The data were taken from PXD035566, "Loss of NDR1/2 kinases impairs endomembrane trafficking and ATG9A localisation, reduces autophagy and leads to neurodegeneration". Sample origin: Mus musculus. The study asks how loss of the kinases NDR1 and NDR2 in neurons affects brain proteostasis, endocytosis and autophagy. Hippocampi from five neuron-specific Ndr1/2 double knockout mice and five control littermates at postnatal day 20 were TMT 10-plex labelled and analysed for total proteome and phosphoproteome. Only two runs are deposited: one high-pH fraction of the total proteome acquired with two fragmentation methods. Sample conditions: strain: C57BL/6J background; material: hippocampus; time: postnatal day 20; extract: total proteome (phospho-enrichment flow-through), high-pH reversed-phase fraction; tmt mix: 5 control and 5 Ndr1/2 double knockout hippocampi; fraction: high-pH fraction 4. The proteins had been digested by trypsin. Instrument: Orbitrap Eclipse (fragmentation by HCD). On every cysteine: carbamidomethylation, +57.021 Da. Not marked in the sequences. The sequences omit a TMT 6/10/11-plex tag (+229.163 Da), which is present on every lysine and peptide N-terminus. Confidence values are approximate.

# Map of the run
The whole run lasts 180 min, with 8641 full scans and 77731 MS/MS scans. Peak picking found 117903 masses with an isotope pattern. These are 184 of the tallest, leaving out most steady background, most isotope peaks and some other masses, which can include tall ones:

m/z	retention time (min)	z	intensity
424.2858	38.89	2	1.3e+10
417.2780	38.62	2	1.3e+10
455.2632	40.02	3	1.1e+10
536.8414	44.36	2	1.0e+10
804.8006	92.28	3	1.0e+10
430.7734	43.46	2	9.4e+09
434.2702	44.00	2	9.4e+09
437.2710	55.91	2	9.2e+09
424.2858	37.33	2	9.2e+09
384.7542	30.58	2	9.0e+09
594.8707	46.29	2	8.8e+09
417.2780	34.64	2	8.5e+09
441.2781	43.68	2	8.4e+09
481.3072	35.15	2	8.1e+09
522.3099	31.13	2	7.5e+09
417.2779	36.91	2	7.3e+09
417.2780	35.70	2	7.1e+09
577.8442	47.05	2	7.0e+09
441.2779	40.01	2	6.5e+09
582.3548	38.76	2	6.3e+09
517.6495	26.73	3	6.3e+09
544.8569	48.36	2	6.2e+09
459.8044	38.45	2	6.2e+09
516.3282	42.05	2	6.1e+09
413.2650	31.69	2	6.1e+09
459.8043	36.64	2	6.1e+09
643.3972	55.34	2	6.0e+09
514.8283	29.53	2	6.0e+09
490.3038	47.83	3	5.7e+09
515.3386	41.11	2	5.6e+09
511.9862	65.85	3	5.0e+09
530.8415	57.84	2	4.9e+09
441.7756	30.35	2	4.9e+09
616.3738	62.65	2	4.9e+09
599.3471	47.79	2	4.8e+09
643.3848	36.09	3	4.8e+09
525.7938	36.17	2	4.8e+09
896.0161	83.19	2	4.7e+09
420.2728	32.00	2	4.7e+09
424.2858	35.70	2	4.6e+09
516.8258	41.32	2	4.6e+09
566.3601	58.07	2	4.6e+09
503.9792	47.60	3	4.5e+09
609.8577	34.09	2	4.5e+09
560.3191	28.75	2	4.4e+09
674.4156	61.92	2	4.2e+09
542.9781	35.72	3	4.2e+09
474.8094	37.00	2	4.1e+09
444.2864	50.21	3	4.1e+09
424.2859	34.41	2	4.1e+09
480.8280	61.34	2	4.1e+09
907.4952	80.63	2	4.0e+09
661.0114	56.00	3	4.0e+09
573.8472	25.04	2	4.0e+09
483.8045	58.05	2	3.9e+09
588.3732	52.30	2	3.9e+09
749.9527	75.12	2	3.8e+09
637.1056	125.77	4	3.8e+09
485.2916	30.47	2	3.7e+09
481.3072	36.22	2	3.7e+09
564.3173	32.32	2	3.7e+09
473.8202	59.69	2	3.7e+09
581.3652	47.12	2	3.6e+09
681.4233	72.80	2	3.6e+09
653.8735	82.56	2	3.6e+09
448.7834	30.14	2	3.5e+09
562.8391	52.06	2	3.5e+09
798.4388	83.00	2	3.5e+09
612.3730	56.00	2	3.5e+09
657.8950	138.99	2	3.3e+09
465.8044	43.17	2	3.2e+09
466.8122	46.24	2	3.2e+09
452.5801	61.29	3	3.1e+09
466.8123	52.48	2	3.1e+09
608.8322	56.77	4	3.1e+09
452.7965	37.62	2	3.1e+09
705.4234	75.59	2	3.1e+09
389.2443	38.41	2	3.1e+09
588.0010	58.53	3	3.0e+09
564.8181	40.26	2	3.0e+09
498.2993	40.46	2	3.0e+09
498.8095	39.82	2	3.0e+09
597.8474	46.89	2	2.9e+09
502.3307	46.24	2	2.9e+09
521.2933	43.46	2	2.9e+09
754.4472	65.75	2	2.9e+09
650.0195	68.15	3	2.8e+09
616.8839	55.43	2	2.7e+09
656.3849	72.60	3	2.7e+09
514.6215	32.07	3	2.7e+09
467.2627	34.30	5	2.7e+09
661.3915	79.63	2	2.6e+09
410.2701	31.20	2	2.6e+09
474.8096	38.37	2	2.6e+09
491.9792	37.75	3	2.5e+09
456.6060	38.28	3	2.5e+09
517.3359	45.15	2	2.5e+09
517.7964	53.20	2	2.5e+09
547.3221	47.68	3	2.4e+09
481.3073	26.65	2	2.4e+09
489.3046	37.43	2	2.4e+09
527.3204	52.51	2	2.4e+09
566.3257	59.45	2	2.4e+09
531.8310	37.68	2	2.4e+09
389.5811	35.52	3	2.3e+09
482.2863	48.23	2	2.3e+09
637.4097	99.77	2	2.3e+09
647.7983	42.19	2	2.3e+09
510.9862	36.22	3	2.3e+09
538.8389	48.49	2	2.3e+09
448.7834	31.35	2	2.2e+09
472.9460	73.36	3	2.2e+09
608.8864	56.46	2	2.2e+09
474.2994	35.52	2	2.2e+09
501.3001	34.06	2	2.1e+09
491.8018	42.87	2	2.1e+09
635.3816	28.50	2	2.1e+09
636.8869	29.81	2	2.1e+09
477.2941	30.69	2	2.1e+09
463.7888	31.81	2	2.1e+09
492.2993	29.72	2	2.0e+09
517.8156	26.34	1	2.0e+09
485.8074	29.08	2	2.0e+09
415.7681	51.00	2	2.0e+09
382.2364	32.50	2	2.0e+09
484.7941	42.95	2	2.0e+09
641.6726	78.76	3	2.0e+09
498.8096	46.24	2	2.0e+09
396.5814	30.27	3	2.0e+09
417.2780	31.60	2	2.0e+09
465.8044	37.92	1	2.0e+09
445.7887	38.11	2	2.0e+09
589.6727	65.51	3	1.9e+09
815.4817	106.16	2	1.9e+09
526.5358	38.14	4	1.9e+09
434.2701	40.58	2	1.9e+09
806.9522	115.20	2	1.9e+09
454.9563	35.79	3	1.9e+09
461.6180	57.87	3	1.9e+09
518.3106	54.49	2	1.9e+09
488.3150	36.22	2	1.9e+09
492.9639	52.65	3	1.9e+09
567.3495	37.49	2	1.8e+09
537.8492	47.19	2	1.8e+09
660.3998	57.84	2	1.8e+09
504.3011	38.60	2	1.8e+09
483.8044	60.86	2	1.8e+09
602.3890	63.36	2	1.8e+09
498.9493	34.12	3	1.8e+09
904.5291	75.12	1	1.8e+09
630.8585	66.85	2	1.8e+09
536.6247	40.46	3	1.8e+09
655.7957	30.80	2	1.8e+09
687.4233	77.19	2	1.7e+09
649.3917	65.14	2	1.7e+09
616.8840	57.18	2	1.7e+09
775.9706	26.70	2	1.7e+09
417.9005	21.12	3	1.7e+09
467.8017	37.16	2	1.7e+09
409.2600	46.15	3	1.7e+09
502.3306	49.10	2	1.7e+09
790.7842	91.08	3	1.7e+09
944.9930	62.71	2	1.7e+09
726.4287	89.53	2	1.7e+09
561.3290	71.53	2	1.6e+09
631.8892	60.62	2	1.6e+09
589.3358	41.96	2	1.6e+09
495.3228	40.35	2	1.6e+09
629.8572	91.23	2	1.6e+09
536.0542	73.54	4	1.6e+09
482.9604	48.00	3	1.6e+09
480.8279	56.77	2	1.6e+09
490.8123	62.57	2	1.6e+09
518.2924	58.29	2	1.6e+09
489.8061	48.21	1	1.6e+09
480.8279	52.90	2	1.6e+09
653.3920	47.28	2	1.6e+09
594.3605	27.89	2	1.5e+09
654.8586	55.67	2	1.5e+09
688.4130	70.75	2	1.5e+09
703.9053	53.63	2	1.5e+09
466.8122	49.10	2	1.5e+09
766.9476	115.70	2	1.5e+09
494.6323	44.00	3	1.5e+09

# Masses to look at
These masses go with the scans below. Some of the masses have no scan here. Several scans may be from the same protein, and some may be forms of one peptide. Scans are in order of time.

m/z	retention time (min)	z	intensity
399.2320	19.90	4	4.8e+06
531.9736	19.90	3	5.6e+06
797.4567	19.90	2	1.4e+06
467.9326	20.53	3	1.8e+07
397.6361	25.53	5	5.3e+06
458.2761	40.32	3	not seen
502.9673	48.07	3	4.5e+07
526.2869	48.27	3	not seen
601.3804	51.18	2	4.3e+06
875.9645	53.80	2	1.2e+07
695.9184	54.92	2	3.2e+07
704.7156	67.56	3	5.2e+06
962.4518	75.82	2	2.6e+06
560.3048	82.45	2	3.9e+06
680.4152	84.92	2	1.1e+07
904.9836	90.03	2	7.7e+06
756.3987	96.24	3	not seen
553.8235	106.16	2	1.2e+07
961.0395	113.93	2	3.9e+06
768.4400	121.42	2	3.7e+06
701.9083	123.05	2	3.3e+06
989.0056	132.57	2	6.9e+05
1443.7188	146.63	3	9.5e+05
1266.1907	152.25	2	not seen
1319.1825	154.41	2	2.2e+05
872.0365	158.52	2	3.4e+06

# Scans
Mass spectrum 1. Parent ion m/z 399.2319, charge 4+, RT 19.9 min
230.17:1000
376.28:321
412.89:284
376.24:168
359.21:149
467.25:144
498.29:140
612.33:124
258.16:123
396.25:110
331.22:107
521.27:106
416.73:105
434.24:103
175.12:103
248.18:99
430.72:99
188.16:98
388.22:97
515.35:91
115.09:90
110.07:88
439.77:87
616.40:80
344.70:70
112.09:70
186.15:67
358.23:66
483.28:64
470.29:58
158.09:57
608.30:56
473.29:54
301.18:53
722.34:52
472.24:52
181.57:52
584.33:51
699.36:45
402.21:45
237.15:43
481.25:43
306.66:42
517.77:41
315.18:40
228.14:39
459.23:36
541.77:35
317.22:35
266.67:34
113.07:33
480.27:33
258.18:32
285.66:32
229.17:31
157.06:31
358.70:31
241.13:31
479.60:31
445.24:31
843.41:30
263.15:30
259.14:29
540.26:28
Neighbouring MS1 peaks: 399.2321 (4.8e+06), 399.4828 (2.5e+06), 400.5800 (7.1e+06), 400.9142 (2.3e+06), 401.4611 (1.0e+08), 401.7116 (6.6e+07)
Labelled peaks: {"y1 +K": 376.28, "y3++ +TR": 317.22, "y5++ +GT": 396.25, "y6++ +S": 439.77, "y7++ +S": 483.28, "b1 +E": 359.21, "b2++ +R": 258.16, "b3++ +N": 315.18, "b4++ +S": 358.70, "b5++ +S": 402.21, "b6++ +G": 430.72, "b7++ +T": 481.25, "y2-NH3": 515.35, "y2-NH3++": 258.18, "y3-NH3": 616.40, "b2-NH3": 498.29, "b3-NH3": 612.33, "b4-NH3": 699.36, "b6-NH3": 843.41, "b7-H2O++": 472.24, "a1": 331.22, "imm(R-NH3)": 112.09, "intact tag": 230.17}
Likeliest peptide: ERNSSGTTRK
Posterior probability: 0.99
Source protein: Protein DEK (Dek, Q7TNV0)

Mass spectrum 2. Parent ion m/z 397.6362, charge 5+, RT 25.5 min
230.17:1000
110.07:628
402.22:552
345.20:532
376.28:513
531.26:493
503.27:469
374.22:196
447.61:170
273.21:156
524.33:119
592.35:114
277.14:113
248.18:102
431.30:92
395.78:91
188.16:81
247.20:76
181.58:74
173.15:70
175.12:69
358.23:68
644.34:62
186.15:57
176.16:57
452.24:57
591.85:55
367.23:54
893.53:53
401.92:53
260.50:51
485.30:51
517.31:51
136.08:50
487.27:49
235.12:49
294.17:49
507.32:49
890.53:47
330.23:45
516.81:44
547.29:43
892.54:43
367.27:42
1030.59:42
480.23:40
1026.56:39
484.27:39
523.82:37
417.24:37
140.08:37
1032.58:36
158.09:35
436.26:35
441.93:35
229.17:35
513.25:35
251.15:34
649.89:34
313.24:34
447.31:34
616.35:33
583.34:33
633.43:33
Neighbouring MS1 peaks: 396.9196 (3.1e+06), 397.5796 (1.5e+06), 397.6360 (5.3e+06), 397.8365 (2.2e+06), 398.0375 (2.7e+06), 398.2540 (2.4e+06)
Labelled peaks: {"y1 +K": 376.28, "y2++ +K": 367.27, "y3++ +G": 395.78, "y4++ +A": 431.30, "y6++ +GE": 524.33, "y7+++ +R": 401.92, "y8+++ +H": 447.61, "y9+++ +I": 485.30, "b1 +D": 345.20, "b2 +G": 402.22, "b3 +E": 531.26, "b4 +I": 644.34, "b3-H2O": 513.25, "a2": 374.22, "a3": 503.27, "a4": 616.35, "internal IH": 251.15, "internal HR": 294.17, "internal HRGE": 480.23, "imm(H)": 110.07, "intact tag": 230.17}
Likeliest peptide: DGEIHRGEAGKK
Posterior probability: 0.99
Source protein: Myelin basic protein (Mbp, P04370)

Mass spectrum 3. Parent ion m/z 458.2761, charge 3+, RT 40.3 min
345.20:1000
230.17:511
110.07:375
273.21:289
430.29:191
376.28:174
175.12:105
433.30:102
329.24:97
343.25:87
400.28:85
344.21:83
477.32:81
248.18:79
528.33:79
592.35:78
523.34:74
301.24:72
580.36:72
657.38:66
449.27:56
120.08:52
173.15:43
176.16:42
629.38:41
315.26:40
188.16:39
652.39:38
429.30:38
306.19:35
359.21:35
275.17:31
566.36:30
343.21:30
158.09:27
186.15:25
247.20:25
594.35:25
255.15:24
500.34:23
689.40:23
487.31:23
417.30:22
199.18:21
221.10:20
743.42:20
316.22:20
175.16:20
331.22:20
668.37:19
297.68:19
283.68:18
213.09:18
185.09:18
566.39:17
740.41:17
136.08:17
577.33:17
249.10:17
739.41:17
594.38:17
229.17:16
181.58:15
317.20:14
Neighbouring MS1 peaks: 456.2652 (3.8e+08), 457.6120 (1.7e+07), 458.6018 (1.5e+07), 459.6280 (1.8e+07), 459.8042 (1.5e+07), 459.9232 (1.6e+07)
Labelled peaks: none
Likeliest peptide: unidentified

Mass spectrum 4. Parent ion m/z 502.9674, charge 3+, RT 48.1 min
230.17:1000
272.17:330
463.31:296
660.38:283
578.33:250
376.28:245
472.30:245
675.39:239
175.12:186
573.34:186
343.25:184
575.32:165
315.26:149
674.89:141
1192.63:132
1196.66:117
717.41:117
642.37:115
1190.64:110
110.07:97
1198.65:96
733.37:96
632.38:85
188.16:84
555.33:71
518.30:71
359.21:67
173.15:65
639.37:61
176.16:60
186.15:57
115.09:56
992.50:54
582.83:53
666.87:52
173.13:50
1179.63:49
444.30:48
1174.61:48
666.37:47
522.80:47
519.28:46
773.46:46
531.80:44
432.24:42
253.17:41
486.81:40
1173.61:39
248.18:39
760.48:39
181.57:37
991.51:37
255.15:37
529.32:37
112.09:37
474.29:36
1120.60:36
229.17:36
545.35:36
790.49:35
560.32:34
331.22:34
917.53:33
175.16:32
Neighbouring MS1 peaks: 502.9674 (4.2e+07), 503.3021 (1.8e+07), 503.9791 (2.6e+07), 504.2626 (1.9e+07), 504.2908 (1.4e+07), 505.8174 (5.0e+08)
Labelled peaks: {"y1 +K": 376.28, "y2 +S": 463.31, "y3 +D": 578.33, "y7++": 518.30, "y8++ +E": 582.83, "b1 +I": 343.25, "b2 +E": 472.30, "b3 +T": 573.34, "b4 +S": 660.38, "b5 +L": 773.46, "b7++ +RD": 522.80, "y3-H2O": 560.32, "y4-NH3": 717.41, "y4-NH3++": 359.21, "y6-NH3": 917.53, "b3-H2O": 555.33, "b4-H2O": 642.37, "a1": 315.26, "a2": 444.30, "a3": 545.35, "a4": 632.38, "imm(R-NH3)": 112.09, "intact tag": 230.17}
Likeliest peptide: IETSLRDSK
Posterior probability: 0.99
Source protein: ELMO domain-containing protein 1 (Elmod1, Q3V1U8)

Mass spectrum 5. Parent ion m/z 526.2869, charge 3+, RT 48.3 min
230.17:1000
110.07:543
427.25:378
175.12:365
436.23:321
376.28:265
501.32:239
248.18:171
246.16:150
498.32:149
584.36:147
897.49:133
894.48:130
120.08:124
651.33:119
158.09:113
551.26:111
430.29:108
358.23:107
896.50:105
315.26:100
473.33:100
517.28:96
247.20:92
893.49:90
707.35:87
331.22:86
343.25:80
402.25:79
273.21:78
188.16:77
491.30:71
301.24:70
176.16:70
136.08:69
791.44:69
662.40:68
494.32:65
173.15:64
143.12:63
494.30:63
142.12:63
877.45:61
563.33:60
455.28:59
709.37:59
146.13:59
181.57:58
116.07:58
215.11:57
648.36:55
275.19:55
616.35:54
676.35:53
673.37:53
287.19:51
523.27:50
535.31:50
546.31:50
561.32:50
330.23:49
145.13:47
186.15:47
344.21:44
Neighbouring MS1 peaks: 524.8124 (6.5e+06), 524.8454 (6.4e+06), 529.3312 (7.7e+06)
Labelled peaks: {"y1 +R": 175.12, "y4 +FLQ": 563.33, "y5 +V": 662.40, "y6 +E": 791.44, "b1 +T": 331.22, "b2 +V": 430.29, "b3 +A": 501.32, "b4 +M[+15.9949]": 648.36, "y1-NH3": 158.09, "y4-NH3": 546.31, "b4-CH4SO": 584.36, "a3": 473.33, "imm(H)": 110.07, "imm(F)": 120.08, "intact tag": 230.17}
Likeliest peptide: TVAM[+15.9949]HEVFLQR as its M+1 isotope
Posterior probability: 0.99
Source protein: Sorting nexin-32 (Snx32, Q80ZJ7)

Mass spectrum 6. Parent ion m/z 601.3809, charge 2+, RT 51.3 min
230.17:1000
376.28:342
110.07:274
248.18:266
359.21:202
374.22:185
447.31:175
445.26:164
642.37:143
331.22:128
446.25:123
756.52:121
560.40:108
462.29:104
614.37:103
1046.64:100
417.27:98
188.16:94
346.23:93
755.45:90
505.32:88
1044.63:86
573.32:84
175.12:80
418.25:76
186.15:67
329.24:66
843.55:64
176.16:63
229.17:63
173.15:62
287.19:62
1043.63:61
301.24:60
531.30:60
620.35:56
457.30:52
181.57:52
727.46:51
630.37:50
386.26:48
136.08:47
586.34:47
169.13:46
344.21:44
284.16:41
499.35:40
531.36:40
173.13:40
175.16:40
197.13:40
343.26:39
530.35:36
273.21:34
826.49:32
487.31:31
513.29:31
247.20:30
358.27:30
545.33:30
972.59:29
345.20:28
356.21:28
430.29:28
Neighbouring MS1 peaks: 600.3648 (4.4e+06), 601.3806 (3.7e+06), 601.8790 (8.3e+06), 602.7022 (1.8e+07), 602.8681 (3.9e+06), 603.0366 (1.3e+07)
Labelled peaks: {"y1 +K": 376.28, "y2 +A": 447.31, "y3 +I": 560.40, "y5 +PV": 756.52, "y6 +S": 843.55, "b1 +E": 359.21, "b2 +S": 446.25, "b4 +PV": 642.37, "b5 +I": 755.45, "b6 +A": 826.49, "y1-H2O": 358.27, "y2-NH3": 430.29, "a1": 331.22, "a2": 418.25, "a4": 614.37, "a5": 727.46, "internal SPV": 284.16, "intact tag": 230.17}
Likeliest peptide: ESPVIAK
Posterior probability: 0.98
Source protein: Isoform 2 of Voltage-gated potassium channel KCNC1 (Kcnc1, P15388-3)

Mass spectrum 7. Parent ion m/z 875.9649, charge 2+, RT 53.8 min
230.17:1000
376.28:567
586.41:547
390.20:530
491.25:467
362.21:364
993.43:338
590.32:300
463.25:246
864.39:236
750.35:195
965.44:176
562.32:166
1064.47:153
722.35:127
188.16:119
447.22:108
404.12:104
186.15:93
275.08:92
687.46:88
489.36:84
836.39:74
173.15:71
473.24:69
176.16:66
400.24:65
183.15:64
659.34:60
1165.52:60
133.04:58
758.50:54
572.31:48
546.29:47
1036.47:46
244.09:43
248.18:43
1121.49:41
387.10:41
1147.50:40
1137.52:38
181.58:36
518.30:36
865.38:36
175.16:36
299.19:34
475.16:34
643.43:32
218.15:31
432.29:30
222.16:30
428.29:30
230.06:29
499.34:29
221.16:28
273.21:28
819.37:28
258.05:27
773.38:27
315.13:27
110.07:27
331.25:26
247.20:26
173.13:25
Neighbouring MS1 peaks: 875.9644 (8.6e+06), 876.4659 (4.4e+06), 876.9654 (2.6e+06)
Labelled peaks: {"y1 +K": 376.28, "y2 +I": 489.36, "y3 +P": 586.41, "y4 +T": 687.46, "y5 +A": 758.50, "b1 +C": 390.20, "b2 +T": 491.25, "b3 +V": 590.32, "b4 +C": 750.35, "b5 +N": 864.39, "b6 +E": 993.43, "b7 +A": 1064.47, "b8 +T": 1165.52, "b2-H2O": 473.24, "b3-H2O": 572.31, "b8-H2O": 1147.50, "a1": 362.21, "a2": 463.25, "a3": 562.32, "a4": 722.35, "a5": 836.39, "a6": 965.44, "a7": 1036.47, "a8": 1137.52, "internal NE": 244.09, "internal CN": 275.08, "internal NEA": 315.13, "internal CNE": 404.12, "internal CNEA": 475.16, "imm(C(cam))": 133.04, "intact tag": 230.17}
Likeliest peptide: CTVCNEATPIK
Posterior probability: 0.99
Source protein: Type 2 phosphatidylinositol 4,5-bisphosphate 4-phosphatase (Pip4p2, Q9CZX7)

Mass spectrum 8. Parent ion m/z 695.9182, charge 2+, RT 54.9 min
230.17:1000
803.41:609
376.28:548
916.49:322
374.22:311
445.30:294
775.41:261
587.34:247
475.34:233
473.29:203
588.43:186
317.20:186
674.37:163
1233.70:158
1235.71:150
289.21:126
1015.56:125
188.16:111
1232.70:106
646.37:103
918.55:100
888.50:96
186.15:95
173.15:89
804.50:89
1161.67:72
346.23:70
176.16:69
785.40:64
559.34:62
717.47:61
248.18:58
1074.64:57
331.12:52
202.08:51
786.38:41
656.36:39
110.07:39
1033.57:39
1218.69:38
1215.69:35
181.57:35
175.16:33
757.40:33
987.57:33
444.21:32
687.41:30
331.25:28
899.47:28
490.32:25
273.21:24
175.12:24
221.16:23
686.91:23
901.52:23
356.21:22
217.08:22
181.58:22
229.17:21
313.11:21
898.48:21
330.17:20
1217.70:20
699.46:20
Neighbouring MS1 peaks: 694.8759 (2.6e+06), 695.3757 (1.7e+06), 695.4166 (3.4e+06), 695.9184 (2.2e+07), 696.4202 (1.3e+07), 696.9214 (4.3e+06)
Labelled peaks: {"y1 +K": 376.28, "y2 +V": 475.34, "y3 +L": 588.43, "y4 +E": 717.47, "y5 +S": 804.50, "y6 +N": 918.55, "y8 +GV": 1074.64, "b1 +S": 317.20, "b2 +G": 374.22, "b3 +V": 473.29, "b4 +N": 587.34, "b5 +S": 674.37, "b6 +E": 803.41, "b7 +L": 916.49, "b8 +V": 1015.56, "y4-H2O": 699.46, "y6-NH3": 901.52, "b2-H2O": 356.21, "b5-H2O": 656.36, "b6-H2O": 785.40, "b6-NH3": 786.38, "b7-H2O": 898.48, "b7-NH3": 899.47, "a1": 289.21, "a2": 346.23, "a3": 445.30, "a4": 559.34, "a5": 646.37, "a6": 775.41, "a7": 888.50, "a8": 987.57, "p-H2O++": 686.91, "p-NH3++": 687.41, "internal NS": 202.08, "internal SE": 217.08, "internal NSE-H2O": 313.11, "internal SEL": 330.17, "internal NSE": 331.12, "internal NSEL": 444.21, "intact tag": 230.17}
Likeliest peptide: SGVNSELVK
Posterior probability: 0.99
Source protein: Protein DEK (Dek, Q7TNV0)

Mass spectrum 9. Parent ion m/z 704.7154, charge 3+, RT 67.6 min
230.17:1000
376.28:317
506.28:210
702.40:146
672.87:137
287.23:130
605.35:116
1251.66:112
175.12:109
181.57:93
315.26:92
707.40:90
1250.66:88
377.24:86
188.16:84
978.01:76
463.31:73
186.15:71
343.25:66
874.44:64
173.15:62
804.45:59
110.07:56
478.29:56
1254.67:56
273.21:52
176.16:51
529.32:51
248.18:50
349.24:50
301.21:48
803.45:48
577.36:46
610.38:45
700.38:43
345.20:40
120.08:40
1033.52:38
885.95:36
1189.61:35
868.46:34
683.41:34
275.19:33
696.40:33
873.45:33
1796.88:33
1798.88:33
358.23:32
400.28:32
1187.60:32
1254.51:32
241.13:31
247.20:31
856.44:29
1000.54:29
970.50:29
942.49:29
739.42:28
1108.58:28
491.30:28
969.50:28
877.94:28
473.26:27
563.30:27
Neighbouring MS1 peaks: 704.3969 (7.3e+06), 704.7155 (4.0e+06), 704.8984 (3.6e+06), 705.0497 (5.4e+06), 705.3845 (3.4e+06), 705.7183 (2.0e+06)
Labelled peaks: {"y1 +K": 376.28, "y2 +S": 463.31, "y3 +F": 610.38, "y4 +E": 739.42, "y5 +E": 868.46, "y7++ +TR": 563.30, "b1 +L": 343.25, "b2 +G": 400.28, "b3 +E": 529.32, "b5 +GN": 700.38, "b7 +SS": 874.44, "y7-NH3": 1108.58, "b7-H2O": 856.44, "b8-NH3": 970.50, "a1": 315.26, "imm(F)": 120.08, "intact tag": 230.17}
Likeliest peptide: LGEGNSSITREEFSK
Posterior probability: 0.99
Source protein: Sorting nexin-32 (Snx32, Q80ZJ7)

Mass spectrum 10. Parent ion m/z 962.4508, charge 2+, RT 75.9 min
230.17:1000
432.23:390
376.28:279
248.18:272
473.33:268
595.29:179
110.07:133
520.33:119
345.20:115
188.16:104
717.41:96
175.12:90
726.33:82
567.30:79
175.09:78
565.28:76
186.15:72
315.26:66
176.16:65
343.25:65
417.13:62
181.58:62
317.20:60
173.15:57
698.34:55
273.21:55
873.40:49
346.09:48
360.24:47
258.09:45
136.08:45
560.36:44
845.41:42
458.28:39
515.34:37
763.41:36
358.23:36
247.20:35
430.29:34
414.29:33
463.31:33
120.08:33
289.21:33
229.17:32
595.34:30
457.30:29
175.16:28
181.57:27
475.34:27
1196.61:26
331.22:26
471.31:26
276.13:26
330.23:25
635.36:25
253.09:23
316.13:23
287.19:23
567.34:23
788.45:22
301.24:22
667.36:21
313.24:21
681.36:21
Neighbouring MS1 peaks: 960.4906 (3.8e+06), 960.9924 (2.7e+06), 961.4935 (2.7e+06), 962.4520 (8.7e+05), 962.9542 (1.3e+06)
Labelled peaks: {"y1 +K": 376.28, "y2 +S": 463.31, "y3 +G": 520.33, "y4 +D": 635.36, "y6 +GA": 763.41, "b1 +S": 317.20, "b2 +D": 432.23, "b3 +Y": 595.29, "b4 +M": 726.33, "b5 +F": 873.40, "a1": 289.21, "a3": 567.30, "a4": 698.34, "a5": 845.41, "imm(F)": 120.08, "imm(Y)": 136.08, "intact tag": 230.17}
Likeliest peptide: SDYMFQCGADGSK
Posterior probability: 0.99
Source protein: Glutathione synthetase (Gss, P51855)

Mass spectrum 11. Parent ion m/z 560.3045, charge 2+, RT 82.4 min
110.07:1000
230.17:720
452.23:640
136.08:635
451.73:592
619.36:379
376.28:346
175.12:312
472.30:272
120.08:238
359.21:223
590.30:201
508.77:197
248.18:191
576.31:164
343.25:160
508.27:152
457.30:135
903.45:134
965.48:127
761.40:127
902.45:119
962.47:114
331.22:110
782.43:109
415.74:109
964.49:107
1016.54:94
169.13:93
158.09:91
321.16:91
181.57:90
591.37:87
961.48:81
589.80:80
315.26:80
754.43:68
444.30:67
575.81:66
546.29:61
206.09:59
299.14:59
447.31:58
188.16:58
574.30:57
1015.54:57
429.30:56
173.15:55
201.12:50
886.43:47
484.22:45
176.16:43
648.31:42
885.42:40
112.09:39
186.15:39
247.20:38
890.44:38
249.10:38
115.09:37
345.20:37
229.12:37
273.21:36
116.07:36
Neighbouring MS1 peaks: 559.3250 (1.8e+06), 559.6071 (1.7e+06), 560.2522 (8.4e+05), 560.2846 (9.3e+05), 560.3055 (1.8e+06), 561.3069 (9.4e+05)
Labelled peaks: none
Likeliest peptide: not identified

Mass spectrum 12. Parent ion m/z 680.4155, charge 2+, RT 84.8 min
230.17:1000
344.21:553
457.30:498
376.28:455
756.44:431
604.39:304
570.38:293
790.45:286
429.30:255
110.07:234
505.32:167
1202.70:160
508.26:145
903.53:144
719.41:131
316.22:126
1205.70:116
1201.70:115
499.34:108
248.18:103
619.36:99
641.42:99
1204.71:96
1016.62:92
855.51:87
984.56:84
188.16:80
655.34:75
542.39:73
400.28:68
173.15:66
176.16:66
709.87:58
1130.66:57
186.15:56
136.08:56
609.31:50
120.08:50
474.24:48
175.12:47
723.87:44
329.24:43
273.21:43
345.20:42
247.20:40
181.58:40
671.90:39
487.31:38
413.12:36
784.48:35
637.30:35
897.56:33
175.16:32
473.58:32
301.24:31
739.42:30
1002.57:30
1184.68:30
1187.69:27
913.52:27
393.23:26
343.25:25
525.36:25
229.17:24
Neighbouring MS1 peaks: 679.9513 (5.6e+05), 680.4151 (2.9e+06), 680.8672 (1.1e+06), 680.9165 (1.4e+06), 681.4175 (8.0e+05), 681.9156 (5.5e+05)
Labelled peaks: {"y1 +K": 376.28, "y2 +E": 505.32, "y3 +V": 604.39, "y4 +D": 719.41, "y5 +A": 790.45, "y6 +I": 903.53, "y7 +L": 1016.62, "b1 +N": 344.21, "b2 +L": 457.30, "b3 +I": 570.38, "b4 +A": 641.42, "b5 +D": 756.44, "b6 +V": 855.51, "b7 +E": 984.56, "y2-H2O": 487.31, "b5-NH3": 739.42, "a1": 316.22, "a2": 429.30, "a3": 542.39, "p-NH3++": 671.90, "intact tag": 230.17}
Likeliest peptide: NLIADVEK
Posterior probability: 0.99
Source protein: ELMO domain-containing protein 1 (Elmod1, Q3V1U8)

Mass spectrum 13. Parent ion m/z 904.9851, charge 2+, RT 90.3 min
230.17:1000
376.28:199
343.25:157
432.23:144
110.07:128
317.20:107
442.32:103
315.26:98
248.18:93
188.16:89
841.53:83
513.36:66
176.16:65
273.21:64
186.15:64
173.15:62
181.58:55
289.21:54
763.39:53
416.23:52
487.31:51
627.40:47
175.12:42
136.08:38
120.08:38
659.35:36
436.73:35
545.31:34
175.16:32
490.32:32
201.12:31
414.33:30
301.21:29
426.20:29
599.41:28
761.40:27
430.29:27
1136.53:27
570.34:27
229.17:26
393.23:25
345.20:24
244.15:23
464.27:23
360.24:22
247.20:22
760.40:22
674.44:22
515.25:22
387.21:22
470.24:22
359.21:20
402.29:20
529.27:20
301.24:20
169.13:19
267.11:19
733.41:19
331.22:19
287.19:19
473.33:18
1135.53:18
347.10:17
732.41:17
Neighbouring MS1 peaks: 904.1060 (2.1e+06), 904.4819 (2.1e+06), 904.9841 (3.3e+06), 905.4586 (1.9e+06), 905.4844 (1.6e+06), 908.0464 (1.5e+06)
Labelled peaks: {"y1 +K": 376.28, "y2 +N": 490.32, "y4 +AL": 674.44, "b1 +S": 317.20, "b2 +D": 432.23, "b3 +L": 545.31, "b4 +N": 659.35, "b5 +T": 760.40, "a1": 289.21, "a5": 732.41, "intact tag": 230.17, "a5 13C": 733.41, "b5 13C": 761.40}
Likeliest peptide: SDLNTVCDALNK as its M+1 isotope
Posterior probability: 0.99
Source protein: Tryptophan 5-hydroxylase 2 (Tph2, Q8CGV2)

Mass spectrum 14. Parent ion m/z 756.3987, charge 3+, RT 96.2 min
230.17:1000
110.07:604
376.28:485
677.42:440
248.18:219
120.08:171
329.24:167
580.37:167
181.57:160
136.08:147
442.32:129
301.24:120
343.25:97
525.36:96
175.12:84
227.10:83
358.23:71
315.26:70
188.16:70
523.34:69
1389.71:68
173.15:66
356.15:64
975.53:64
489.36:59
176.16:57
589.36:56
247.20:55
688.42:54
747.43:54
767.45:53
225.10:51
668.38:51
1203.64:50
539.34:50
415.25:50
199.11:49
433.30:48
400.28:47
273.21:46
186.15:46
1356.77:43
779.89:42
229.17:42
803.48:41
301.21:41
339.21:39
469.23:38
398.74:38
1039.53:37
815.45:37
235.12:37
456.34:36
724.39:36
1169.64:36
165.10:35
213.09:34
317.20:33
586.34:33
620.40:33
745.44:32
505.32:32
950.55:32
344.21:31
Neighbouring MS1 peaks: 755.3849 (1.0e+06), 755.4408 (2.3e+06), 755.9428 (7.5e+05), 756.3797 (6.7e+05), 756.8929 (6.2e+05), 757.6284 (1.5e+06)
Labelled peaks: {"y1 +K": 376.28, "y2 +F": 523.34, "y3 +G": 580.37, "y4 +P": 677.42, "y4++": 339.21, "b1 +V": 329.24, "b2 +L": 442.32, "b3 +M[+15.9949]": 589.36, "b7": 1039.53, "b3-CH4SO": 525.36, "b4-CH4SO": 688.42, "b5-CH4SO": 745.44, "b7-CH4SO": 975.53, "b9-CH4SO": 1203.64, "b11-CH4SO": 1389.71, "a1": 301.24, "internal HP": 235.12, "imm(H)": 110.07, "imm(F)": 120.08, "imm(Y)": 136.08, "intact tag": 230.17}
Likeliest peptide: VLM[+15.9949]YGTELDADHPGFK
Posterior probability: 0.99
Source protein: Tryptophan 5-hydroxylase 2 (Tph2, Q8CGV2)

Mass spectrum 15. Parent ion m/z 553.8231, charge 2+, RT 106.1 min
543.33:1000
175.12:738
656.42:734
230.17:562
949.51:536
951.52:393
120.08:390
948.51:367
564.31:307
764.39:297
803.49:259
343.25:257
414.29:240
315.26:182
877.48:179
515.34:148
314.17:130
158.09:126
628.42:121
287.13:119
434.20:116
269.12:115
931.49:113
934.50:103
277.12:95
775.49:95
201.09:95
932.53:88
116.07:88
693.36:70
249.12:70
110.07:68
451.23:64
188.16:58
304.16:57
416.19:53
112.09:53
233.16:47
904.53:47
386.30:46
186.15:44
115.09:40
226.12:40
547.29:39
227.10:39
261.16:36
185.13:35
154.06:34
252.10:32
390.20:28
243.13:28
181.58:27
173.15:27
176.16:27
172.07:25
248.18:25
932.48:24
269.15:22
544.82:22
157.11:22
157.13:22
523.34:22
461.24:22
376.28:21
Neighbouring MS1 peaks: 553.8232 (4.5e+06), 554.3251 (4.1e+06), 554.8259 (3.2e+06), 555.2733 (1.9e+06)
Labelled peaks: {"y1 +R": 175.12, "y2 +E": 304.16, "y3 +F": 451.23, "y4 +L": 564.31, "y5 +E": 693.36, "y6 +A": 764.39, "b1 +L": 343.25, "b2 +A": 414.29, "b3 +E": 543.33, "b4 +L": 656.42, "b5 +F": 803.49, "b6 +E": 932.53, "y1-H2O": 157.11, "y1-NH3": 158.09, "y2-NH3": 287.13, "y3-NH3": 434.20, "y4-NH3": 547.29, "a1": 315.26, "a2": 386.30, "a3": 515.34, "a4": 628.42, "a5": 775.49, "a6": 904.53, "p-H2O++": 544.82, "internal AE": 201.09, "internal LF-CO": 233.16, "internal EL": 243.13, "internal FE-CO": 249.12, "internal LF": 261.16, "internal FE": 277.12, "internal AEL": 314.17, "internal ELF": 390.20, "internal AELF": 461.24, "imm(R-NH3)": 112.09, "imm(F)": 120.08, "intact tag": 230.17}
Likeliest peptide: LAELFER
Posterior probability: 0.99
Source protein: Sorting nexin-32 (Snx32, Q80ZJ7)

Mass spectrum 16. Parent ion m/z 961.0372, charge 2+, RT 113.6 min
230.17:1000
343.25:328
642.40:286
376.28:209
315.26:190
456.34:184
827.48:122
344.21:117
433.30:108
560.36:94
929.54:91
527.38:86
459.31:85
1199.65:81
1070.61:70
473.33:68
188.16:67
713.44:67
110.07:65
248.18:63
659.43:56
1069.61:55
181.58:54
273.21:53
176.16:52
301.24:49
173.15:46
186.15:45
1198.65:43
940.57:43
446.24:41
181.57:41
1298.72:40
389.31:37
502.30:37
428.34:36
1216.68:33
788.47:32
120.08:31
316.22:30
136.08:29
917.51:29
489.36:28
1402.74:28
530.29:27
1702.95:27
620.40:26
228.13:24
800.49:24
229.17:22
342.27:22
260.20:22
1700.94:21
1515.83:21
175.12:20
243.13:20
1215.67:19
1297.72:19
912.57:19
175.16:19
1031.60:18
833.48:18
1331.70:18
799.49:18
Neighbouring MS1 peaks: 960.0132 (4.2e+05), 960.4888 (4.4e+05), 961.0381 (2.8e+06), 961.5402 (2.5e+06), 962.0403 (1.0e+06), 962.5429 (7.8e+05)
Labelled peaks: {"y1 +K": 376.28, "b1 +L": 343.25, "b2 +L": 456.34, "b3 +A": 527.38, "b4 +D": 642.40, "b5 +A": 713.44, "b6 +N": 827.48, "b7 +L": 940.57, "b8 +E": 1069.61, "b9 +E": 1198.65, "b10 +V": 1297.72, "y2-CH4SO": 459.31, "y3-CH4SO": 560.36, "y4-CH4SO": 659.43, "y5-CH4SO": 788.47, "y6-CH4SO": 917.51, "y9-CH4SO": 1215.67, "a1": 315.26, "a2": 428.34, "a6": 799.49, "a7": 912.57, "intact tag": 230.17, "b8 13C": 1070.61}
Likeliest peptide: LLADANLEEVTM[+15.9949]K
Posterior probability: 0.99
Source protein: Protein DEK (Dek, Q7TNV0)

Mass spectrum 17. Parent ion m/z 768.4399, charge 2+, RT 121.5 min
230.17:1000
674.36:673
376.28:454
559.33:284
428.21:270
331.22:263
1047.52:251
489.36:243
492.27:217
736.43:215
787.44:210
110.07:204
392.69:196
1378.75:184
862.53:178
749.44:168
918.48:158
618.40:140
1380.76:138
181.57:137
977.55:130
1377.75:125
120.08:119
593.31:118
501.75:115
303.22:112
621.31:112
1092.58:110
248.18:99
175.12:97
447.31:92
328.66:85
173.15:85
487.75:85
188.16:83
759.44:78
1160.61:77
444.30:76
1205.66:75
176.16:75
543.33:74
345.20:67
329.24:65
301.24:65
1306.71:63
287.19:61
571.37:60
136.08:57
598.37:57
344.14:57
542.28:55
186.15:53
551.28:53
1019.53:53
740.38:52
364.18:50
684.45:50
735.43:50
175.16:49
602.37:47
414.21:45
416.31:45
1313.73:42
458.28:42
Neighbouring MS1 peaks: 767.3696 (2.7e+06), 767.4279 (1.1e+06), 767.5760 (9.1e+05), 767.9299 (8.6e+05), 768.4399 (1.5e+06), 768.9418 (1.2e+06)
Labelled peaks: {"y1 +K": 376.28, "y2 +L": 489.36, "y3 +E": 618.40, "y4 +M": 749.44, "y5 +I": 862.53, "y6 +D": 977.55, "y7 +D": 1092.58, "y8 +I": 1205.66, "b1 +T": 331.22, "b2 +I": 444.30, "b3 +D": 559.33, "b4 +D": 674.36, "b5 +I": 787.44, "b6 +M": 918.48, "b7 +E": 1047.52, "b8 +L": 1160.61, "a1": 303.22, "a2": 416.31, "a7": 1019.53, "p-H2O++": 759.44, "internal IDD": 344.14, "intact tag": 230.17}
Likeliest peptide: TIDDIMELK
Posterior probability: 0.99
Source protein: ELMO domain-containing protein 1 (Elmod1, Q3V1U8)

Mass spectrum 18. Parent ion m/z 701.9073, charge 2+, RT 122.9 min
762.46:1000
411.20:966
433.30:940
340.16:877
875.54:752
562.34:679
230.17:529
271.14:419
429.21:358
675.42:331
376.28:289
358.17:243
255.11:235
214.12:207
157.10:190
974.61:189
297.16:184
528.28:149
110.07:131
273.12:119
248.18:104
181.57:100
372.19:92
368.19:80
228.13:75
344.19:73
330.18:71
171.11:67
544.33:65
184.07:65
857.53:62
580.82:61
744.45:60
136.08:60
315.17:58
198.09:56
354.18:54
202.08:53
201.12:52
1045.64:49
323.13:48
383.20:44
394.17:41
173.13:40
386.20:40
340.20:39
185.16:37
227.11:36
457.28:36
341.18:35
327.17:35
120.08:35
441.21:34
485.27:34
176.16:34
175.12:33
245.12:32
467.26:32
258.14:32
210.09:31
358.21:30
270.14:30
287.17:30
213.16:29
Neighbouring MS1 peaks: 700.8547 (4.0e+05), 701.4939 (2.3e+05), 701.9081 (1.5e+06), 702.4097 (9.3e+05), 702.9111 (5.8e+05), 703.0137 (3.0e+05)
Labelled peaks: none
Likeliest peptide: no confident match

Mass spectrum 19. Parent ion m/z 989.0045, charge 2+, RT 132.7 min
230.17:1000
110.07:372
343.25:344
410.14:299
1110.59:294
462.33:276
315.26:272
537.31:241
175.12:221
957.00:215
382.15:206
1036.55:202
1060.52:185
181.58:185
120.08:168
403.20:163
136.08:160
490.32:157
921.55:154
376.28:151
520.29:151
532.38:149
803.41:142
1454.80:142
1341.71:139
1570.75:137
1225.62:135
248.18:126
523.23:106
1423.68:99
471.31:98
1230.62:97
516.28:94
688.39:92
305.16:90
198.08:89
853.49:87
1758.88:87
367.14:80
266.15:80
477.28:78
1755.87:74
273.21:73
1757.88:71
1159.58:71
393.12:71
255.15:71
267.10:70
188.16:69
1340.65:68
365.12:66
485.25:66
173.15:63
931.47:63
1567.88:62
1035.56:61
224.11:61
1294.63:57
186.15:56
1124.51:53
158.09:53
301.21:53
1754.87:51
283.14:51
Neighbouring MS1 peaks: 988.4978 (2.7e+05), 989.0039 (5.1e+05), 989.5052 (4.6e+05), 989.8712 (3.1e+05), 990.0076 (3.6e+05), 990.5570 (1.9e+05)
Labelled peaks: {"y1 +R": 175.12, "y3 +YF": 485.25, "y7": 853.49, "y9 +QE": 1110.59, "y10 +D": 1225.62, "y11 +D": 1340.65, "b1 +L": 343.25, "b2 +F": 490.32, "b7": 1124.51, "y1-NH3": 158.09, "y2-NH3": 305.16, "y12-CH4SO": 1423.68, "y13-CH4SO": 1570.75, "b4-CH4SO": 688.39, "b5-CH4SO": 803.41, "b6-CH4SO": 931.47, "b7-CH4SO": 1060.52, "b8-CH4SO": 1159.58, "b9-CH4SO": 1230.62, "a1": 315.26, "a2": 462.33, "p-CH4SO++": 957.00, "imm(F)": 120.08, "imm(Y)": 136.08, "intact tag": 230.17}
Likeliest peptide: LFM[+15.9949]DDQEVAVVYFR
Posterior probability: 0.99
Source protein: Glutathione synthetase (Gss, P51855)

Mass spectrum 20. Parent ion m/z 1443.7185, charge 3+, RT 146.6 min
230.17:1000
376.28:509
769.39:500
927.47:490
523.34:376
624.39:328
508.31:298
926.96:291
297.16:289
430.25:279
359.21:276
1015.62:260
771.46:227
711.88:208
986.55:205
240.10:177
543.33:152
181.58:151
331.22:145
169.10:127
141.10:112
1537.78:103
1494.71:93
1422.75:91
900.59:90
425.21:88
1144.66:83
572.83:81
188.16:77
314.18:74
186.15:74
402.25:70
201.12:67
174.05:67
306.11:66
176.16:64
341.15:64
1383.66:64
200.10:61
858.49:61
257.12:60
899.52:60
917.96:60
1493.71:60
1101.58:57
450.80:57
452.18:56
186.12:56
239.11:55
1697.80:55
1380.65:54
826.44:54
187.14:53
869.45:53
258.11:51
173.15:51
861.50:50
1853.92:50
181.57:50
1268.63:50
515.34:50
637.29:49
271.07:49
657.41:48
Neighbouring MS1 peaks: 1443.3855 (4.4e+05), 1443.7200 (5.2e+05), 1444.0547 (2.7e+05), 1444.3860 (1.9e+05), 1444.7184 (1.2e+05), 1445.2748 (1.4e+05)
Labelled peaks: none
Likeliest peptide: no confident match

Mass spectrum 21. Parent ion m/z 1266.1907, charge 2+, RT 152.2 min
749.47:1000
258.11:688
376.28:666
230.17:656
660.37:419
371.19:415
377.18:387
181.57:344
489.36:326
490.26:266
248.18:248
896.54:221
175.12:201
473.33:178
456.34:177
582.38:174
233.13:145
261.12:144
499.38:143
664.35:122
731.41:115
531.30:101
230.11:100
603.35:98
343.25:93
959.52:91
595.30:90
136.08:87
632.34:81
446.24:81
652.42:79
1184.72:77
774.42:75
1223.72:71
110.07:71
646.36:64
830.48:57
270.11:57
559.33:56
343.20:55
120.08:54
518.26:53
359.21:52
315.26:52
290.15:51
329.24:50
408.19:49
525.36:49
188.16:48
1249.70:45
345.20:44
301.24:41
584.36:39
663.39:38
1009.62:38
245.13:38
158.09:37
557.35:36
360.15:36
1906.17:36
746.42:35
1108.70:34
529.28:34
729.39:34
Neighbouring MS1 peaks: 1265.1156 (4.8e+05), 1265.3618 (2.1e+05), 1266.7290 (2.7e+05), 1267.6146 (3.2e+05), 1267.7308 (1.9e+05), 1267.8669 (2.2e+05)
Labelled peaks: {"y1 +K": 376.28, "y2 +P": 473.33, "b1 +E": 359.21, "b2 +S": 446.24, "b3 +L": 559.33, "b4 +S": 646.36, "b5 +Q": 774.42, "y3-NH3": 584.36, "a5": 746.42, "imm(F)": 120.08, "intact tag": 230.17}
Likeliest peptide: ESLSQPGDFVLSVLNDQPK
Posterior probability: 0.90
Source protein: Tyrosine-protein phosphatase non-receptor type 6 (Ptpn6, P29351)

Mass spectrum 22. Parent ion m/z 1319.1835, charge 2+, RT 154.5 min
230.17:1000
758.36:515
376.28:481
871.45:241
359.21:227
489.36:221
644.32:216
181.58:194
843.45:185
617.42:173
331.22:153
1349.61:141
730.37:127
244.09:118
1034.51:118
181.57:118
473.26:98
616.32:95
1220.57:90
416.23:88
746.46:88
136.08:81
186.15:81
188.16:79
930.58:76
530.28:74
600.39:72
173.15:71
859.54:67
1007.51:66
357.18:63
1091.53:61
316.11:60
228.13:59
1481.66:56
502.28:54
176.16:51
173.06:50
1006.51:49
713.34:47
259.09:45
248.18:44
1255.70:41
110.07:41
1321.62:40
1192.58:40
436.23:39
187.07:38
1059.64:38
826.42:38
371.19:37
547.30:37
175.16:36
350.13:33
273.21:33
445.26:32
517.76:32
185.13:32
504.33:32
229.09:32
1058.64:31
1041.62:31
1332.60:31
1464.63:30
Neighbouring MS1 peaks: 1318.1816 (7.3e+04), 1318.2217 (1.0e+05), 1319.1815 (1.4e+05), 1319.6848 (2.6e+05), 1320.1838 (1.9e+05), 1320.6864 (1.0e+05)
Labelled peaks: {"y1 +K": 376.28, "y2 +L": 489.36, "y3 +Q": 617.42, "y4 +E": 746.46, "y5 +L": 859.54, "y6 +A": 930.58, "y7 +Q": 1058.64, "b1 +E": 359.21, "b2 +G": 416.23, "b3 +G": 473.26, "b4 +G": 530.28, "b5 +N": 644.32, "b6 +N": 758.36, "b7 +L": 871.45, "b8 +Y": 1034.51, "b9 +G": 1091.53, "b10 +E": 1220.57, "b11 +E": 1349.61, "y3-NH3": 600.39, "y7-NH3": 1041.62, "b11-NH3": 1332.60, "a1": 331.22, "a3": 445.26, "a4": 502.28, "a5": 616.32, "a6": 730.37, "a7": 843.45, "a8": 1006.51, "a10": 1192.58, "a11": 1321.62, "internal AL": 185.13, "internal GE": 187.07, "internal NL": 228.13, "internal NN": 229.09, "internal EE": 259.09, "internal GEE": 316.11, "internal YGE": 350.13, "internal LEQ": 371.19, "imm(Y)": 136.08, "intact tag": 230.17, "y7 13C": 1059.64}
Likeliest peptide: EGGGNNLYGEEMVQALEQLK
Posterior probability: 0.99
Source protein: Glutathione synthetase (Gss, P51855)

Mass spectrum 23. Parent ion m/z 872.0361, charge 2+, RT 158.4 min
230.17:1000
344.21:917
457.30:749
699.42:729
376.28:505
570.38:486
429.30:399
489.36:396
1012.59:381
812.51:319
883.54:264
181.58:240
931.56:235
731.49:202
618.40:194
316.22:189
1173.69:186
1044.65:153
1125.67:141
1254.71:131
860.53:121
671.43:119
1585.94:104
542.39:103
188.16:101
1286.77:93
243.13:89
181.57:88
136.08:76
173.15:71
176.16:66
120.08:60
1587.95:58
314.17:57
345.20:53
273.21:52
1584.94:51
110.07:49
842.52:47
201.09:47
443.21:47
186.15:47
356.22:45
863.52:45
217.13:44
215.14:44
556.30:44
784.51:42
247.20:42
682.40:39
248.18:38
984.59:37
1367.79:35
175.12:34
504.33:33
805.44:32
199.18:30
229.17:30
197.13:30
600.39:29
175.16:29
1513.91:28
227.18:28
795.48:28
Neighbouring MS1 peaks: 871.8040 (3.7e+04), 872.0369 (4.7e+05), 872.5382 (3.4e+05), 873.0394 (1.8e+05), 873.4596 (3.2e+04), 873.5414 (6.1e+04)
Labelled peaks: {"y1 +K": 376.28, "y2 +L": 489.36, "y3 +E": 618.40, "y4 +L": 731.49, "y5 +E": 860.53, "y6 +A": 931.56, "y7 +L": 1044.65, "y8 +E": 1173.69, "y9 +I": 1286.77, "b1 +N": 344.21, "b2 +L": 457.30, "b3 +I": 570.38, "b4 +E": 699.42, "b5 +L": 812.51, "b6 +A": 883.54, "b7 +E": 1012.59, "b8 +L": 1125.67, "b9 +E": 1254.71, "b10 +L": 1367.79, "y3-H2O": 600.39, "y5-H2O": 842.52, "b4-NH3": 682.40, "b5-NH3": 795.48, "a1": 316.22, "a2": 429.30, "a3": 542.39, "a4": 671.43, "a5": 784.51, "a7": 984.59, "p-NH3++": 863.52, "internal LI-CO": 199.18, "internal AE": 201.09, "internal IE-CO": 215.14, "internal LI": 227.18, "internal IE": 243.13, "internal ELA": 314.17, "internal LIE": 356.22, "internal ELAE": 443.21, "intact tag": 230.17}
Likeliest peptide: NLIELAELELK
Posterior probability: 0.99
Source protein: Sorting nexin-32 (Snx32, Q80ZJ7)

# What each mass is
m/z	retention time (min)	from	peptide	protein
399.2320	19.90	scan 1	ERNSSGTTRK	Dek
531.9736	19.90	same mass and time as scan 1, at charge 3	ERNSSGTTRK	Dek
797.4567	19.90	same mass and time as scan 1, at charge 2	ERNSSGTTRK	Dek
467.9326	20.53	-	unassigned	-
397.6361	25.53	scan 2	DGEIHRGEAGKK	Mbp
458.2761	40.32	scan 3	unassigned	-
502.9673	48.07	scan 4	IETSLRDSK	Elmod1
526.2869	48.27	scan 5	TVAM[+15.9949]HEVFLQR as its M+1 isotope	Snx32
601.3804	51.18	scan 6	ESPVIAK	Kcnc1
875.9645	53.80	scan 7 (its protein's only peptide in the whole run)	CTVCNEATPIK	Pip4p2 (rests on one peptide)
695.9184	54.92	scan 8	SGVNSELVK	Dek
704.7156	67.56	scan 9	LGEGNSSITREEFSK	Snx32
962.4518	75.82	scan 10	SDYMFQCGADGSK	Gss
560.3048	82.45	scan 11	unassigned	-
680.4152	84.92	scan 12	NLIADVEK	Elmod1
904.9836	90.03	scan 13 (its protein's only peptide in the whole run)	SDLNTVCDALNK as its M+1 isotope	Tph2 (rests on one peptide)
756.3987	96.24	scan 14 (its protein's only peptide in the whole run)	VLM[+15.9949]YGTELDADHPGFK	Tph2 (rests on one peptide)
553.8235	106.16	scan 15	LAELFER	Snx32
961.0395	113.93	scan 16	LLADANLEEVTM[+15.9949]K	Dek
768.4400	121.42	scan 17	TIDDIMELK	Elmod1
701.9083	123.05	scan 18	unassigned	-
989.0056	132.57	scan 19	LFM[+15.9949]DDQEVAVVYFR	Gss
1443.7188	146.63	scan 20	unassigned	-
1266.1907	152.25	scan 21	ESLSQPGDFVLSVLNDQPK	Ptpn6
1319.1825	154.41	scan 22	EGGGNNLYGEEMVQALEQLK	Gss
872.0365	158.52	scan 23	NLIELAELELK	Snx32

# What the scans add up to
- Scans 1, 8 and 16: 3 peptides of Protein DEK (Dek, Q7TNV0). These scans cover residues 173-181, 211-220 and 337-349 of its 380 residues.
- Scans 4, 12 and 17: 3 peptides of ELMO domain-containing protein 1 (Elmod1, Q3V1U8). These scans cover residues 54-62, 80-88 and 114-121 of its 326 residues.
- Scans 5, 9, 15 and 23: 4 peptides of Sorting nexin-32 (Snx32, Q80ZJ7). These scans cover residues 105-119, 135-145, 268-274 and 374-384 of its 404 residues.
- Scans 10, 19 and 22: 3 peptides of Glutathione synthetase (Gss, P51855). These scans cover residues 126-138, 254-267 and 368-387 of its 474 residues.
- Scans 13 and 14: 2 peptides of Tryptophan 5-hydroxylase 2 (Tph2, Q8CGV2). These scans cover residues 166-181 and 470-481 of its 488 residues.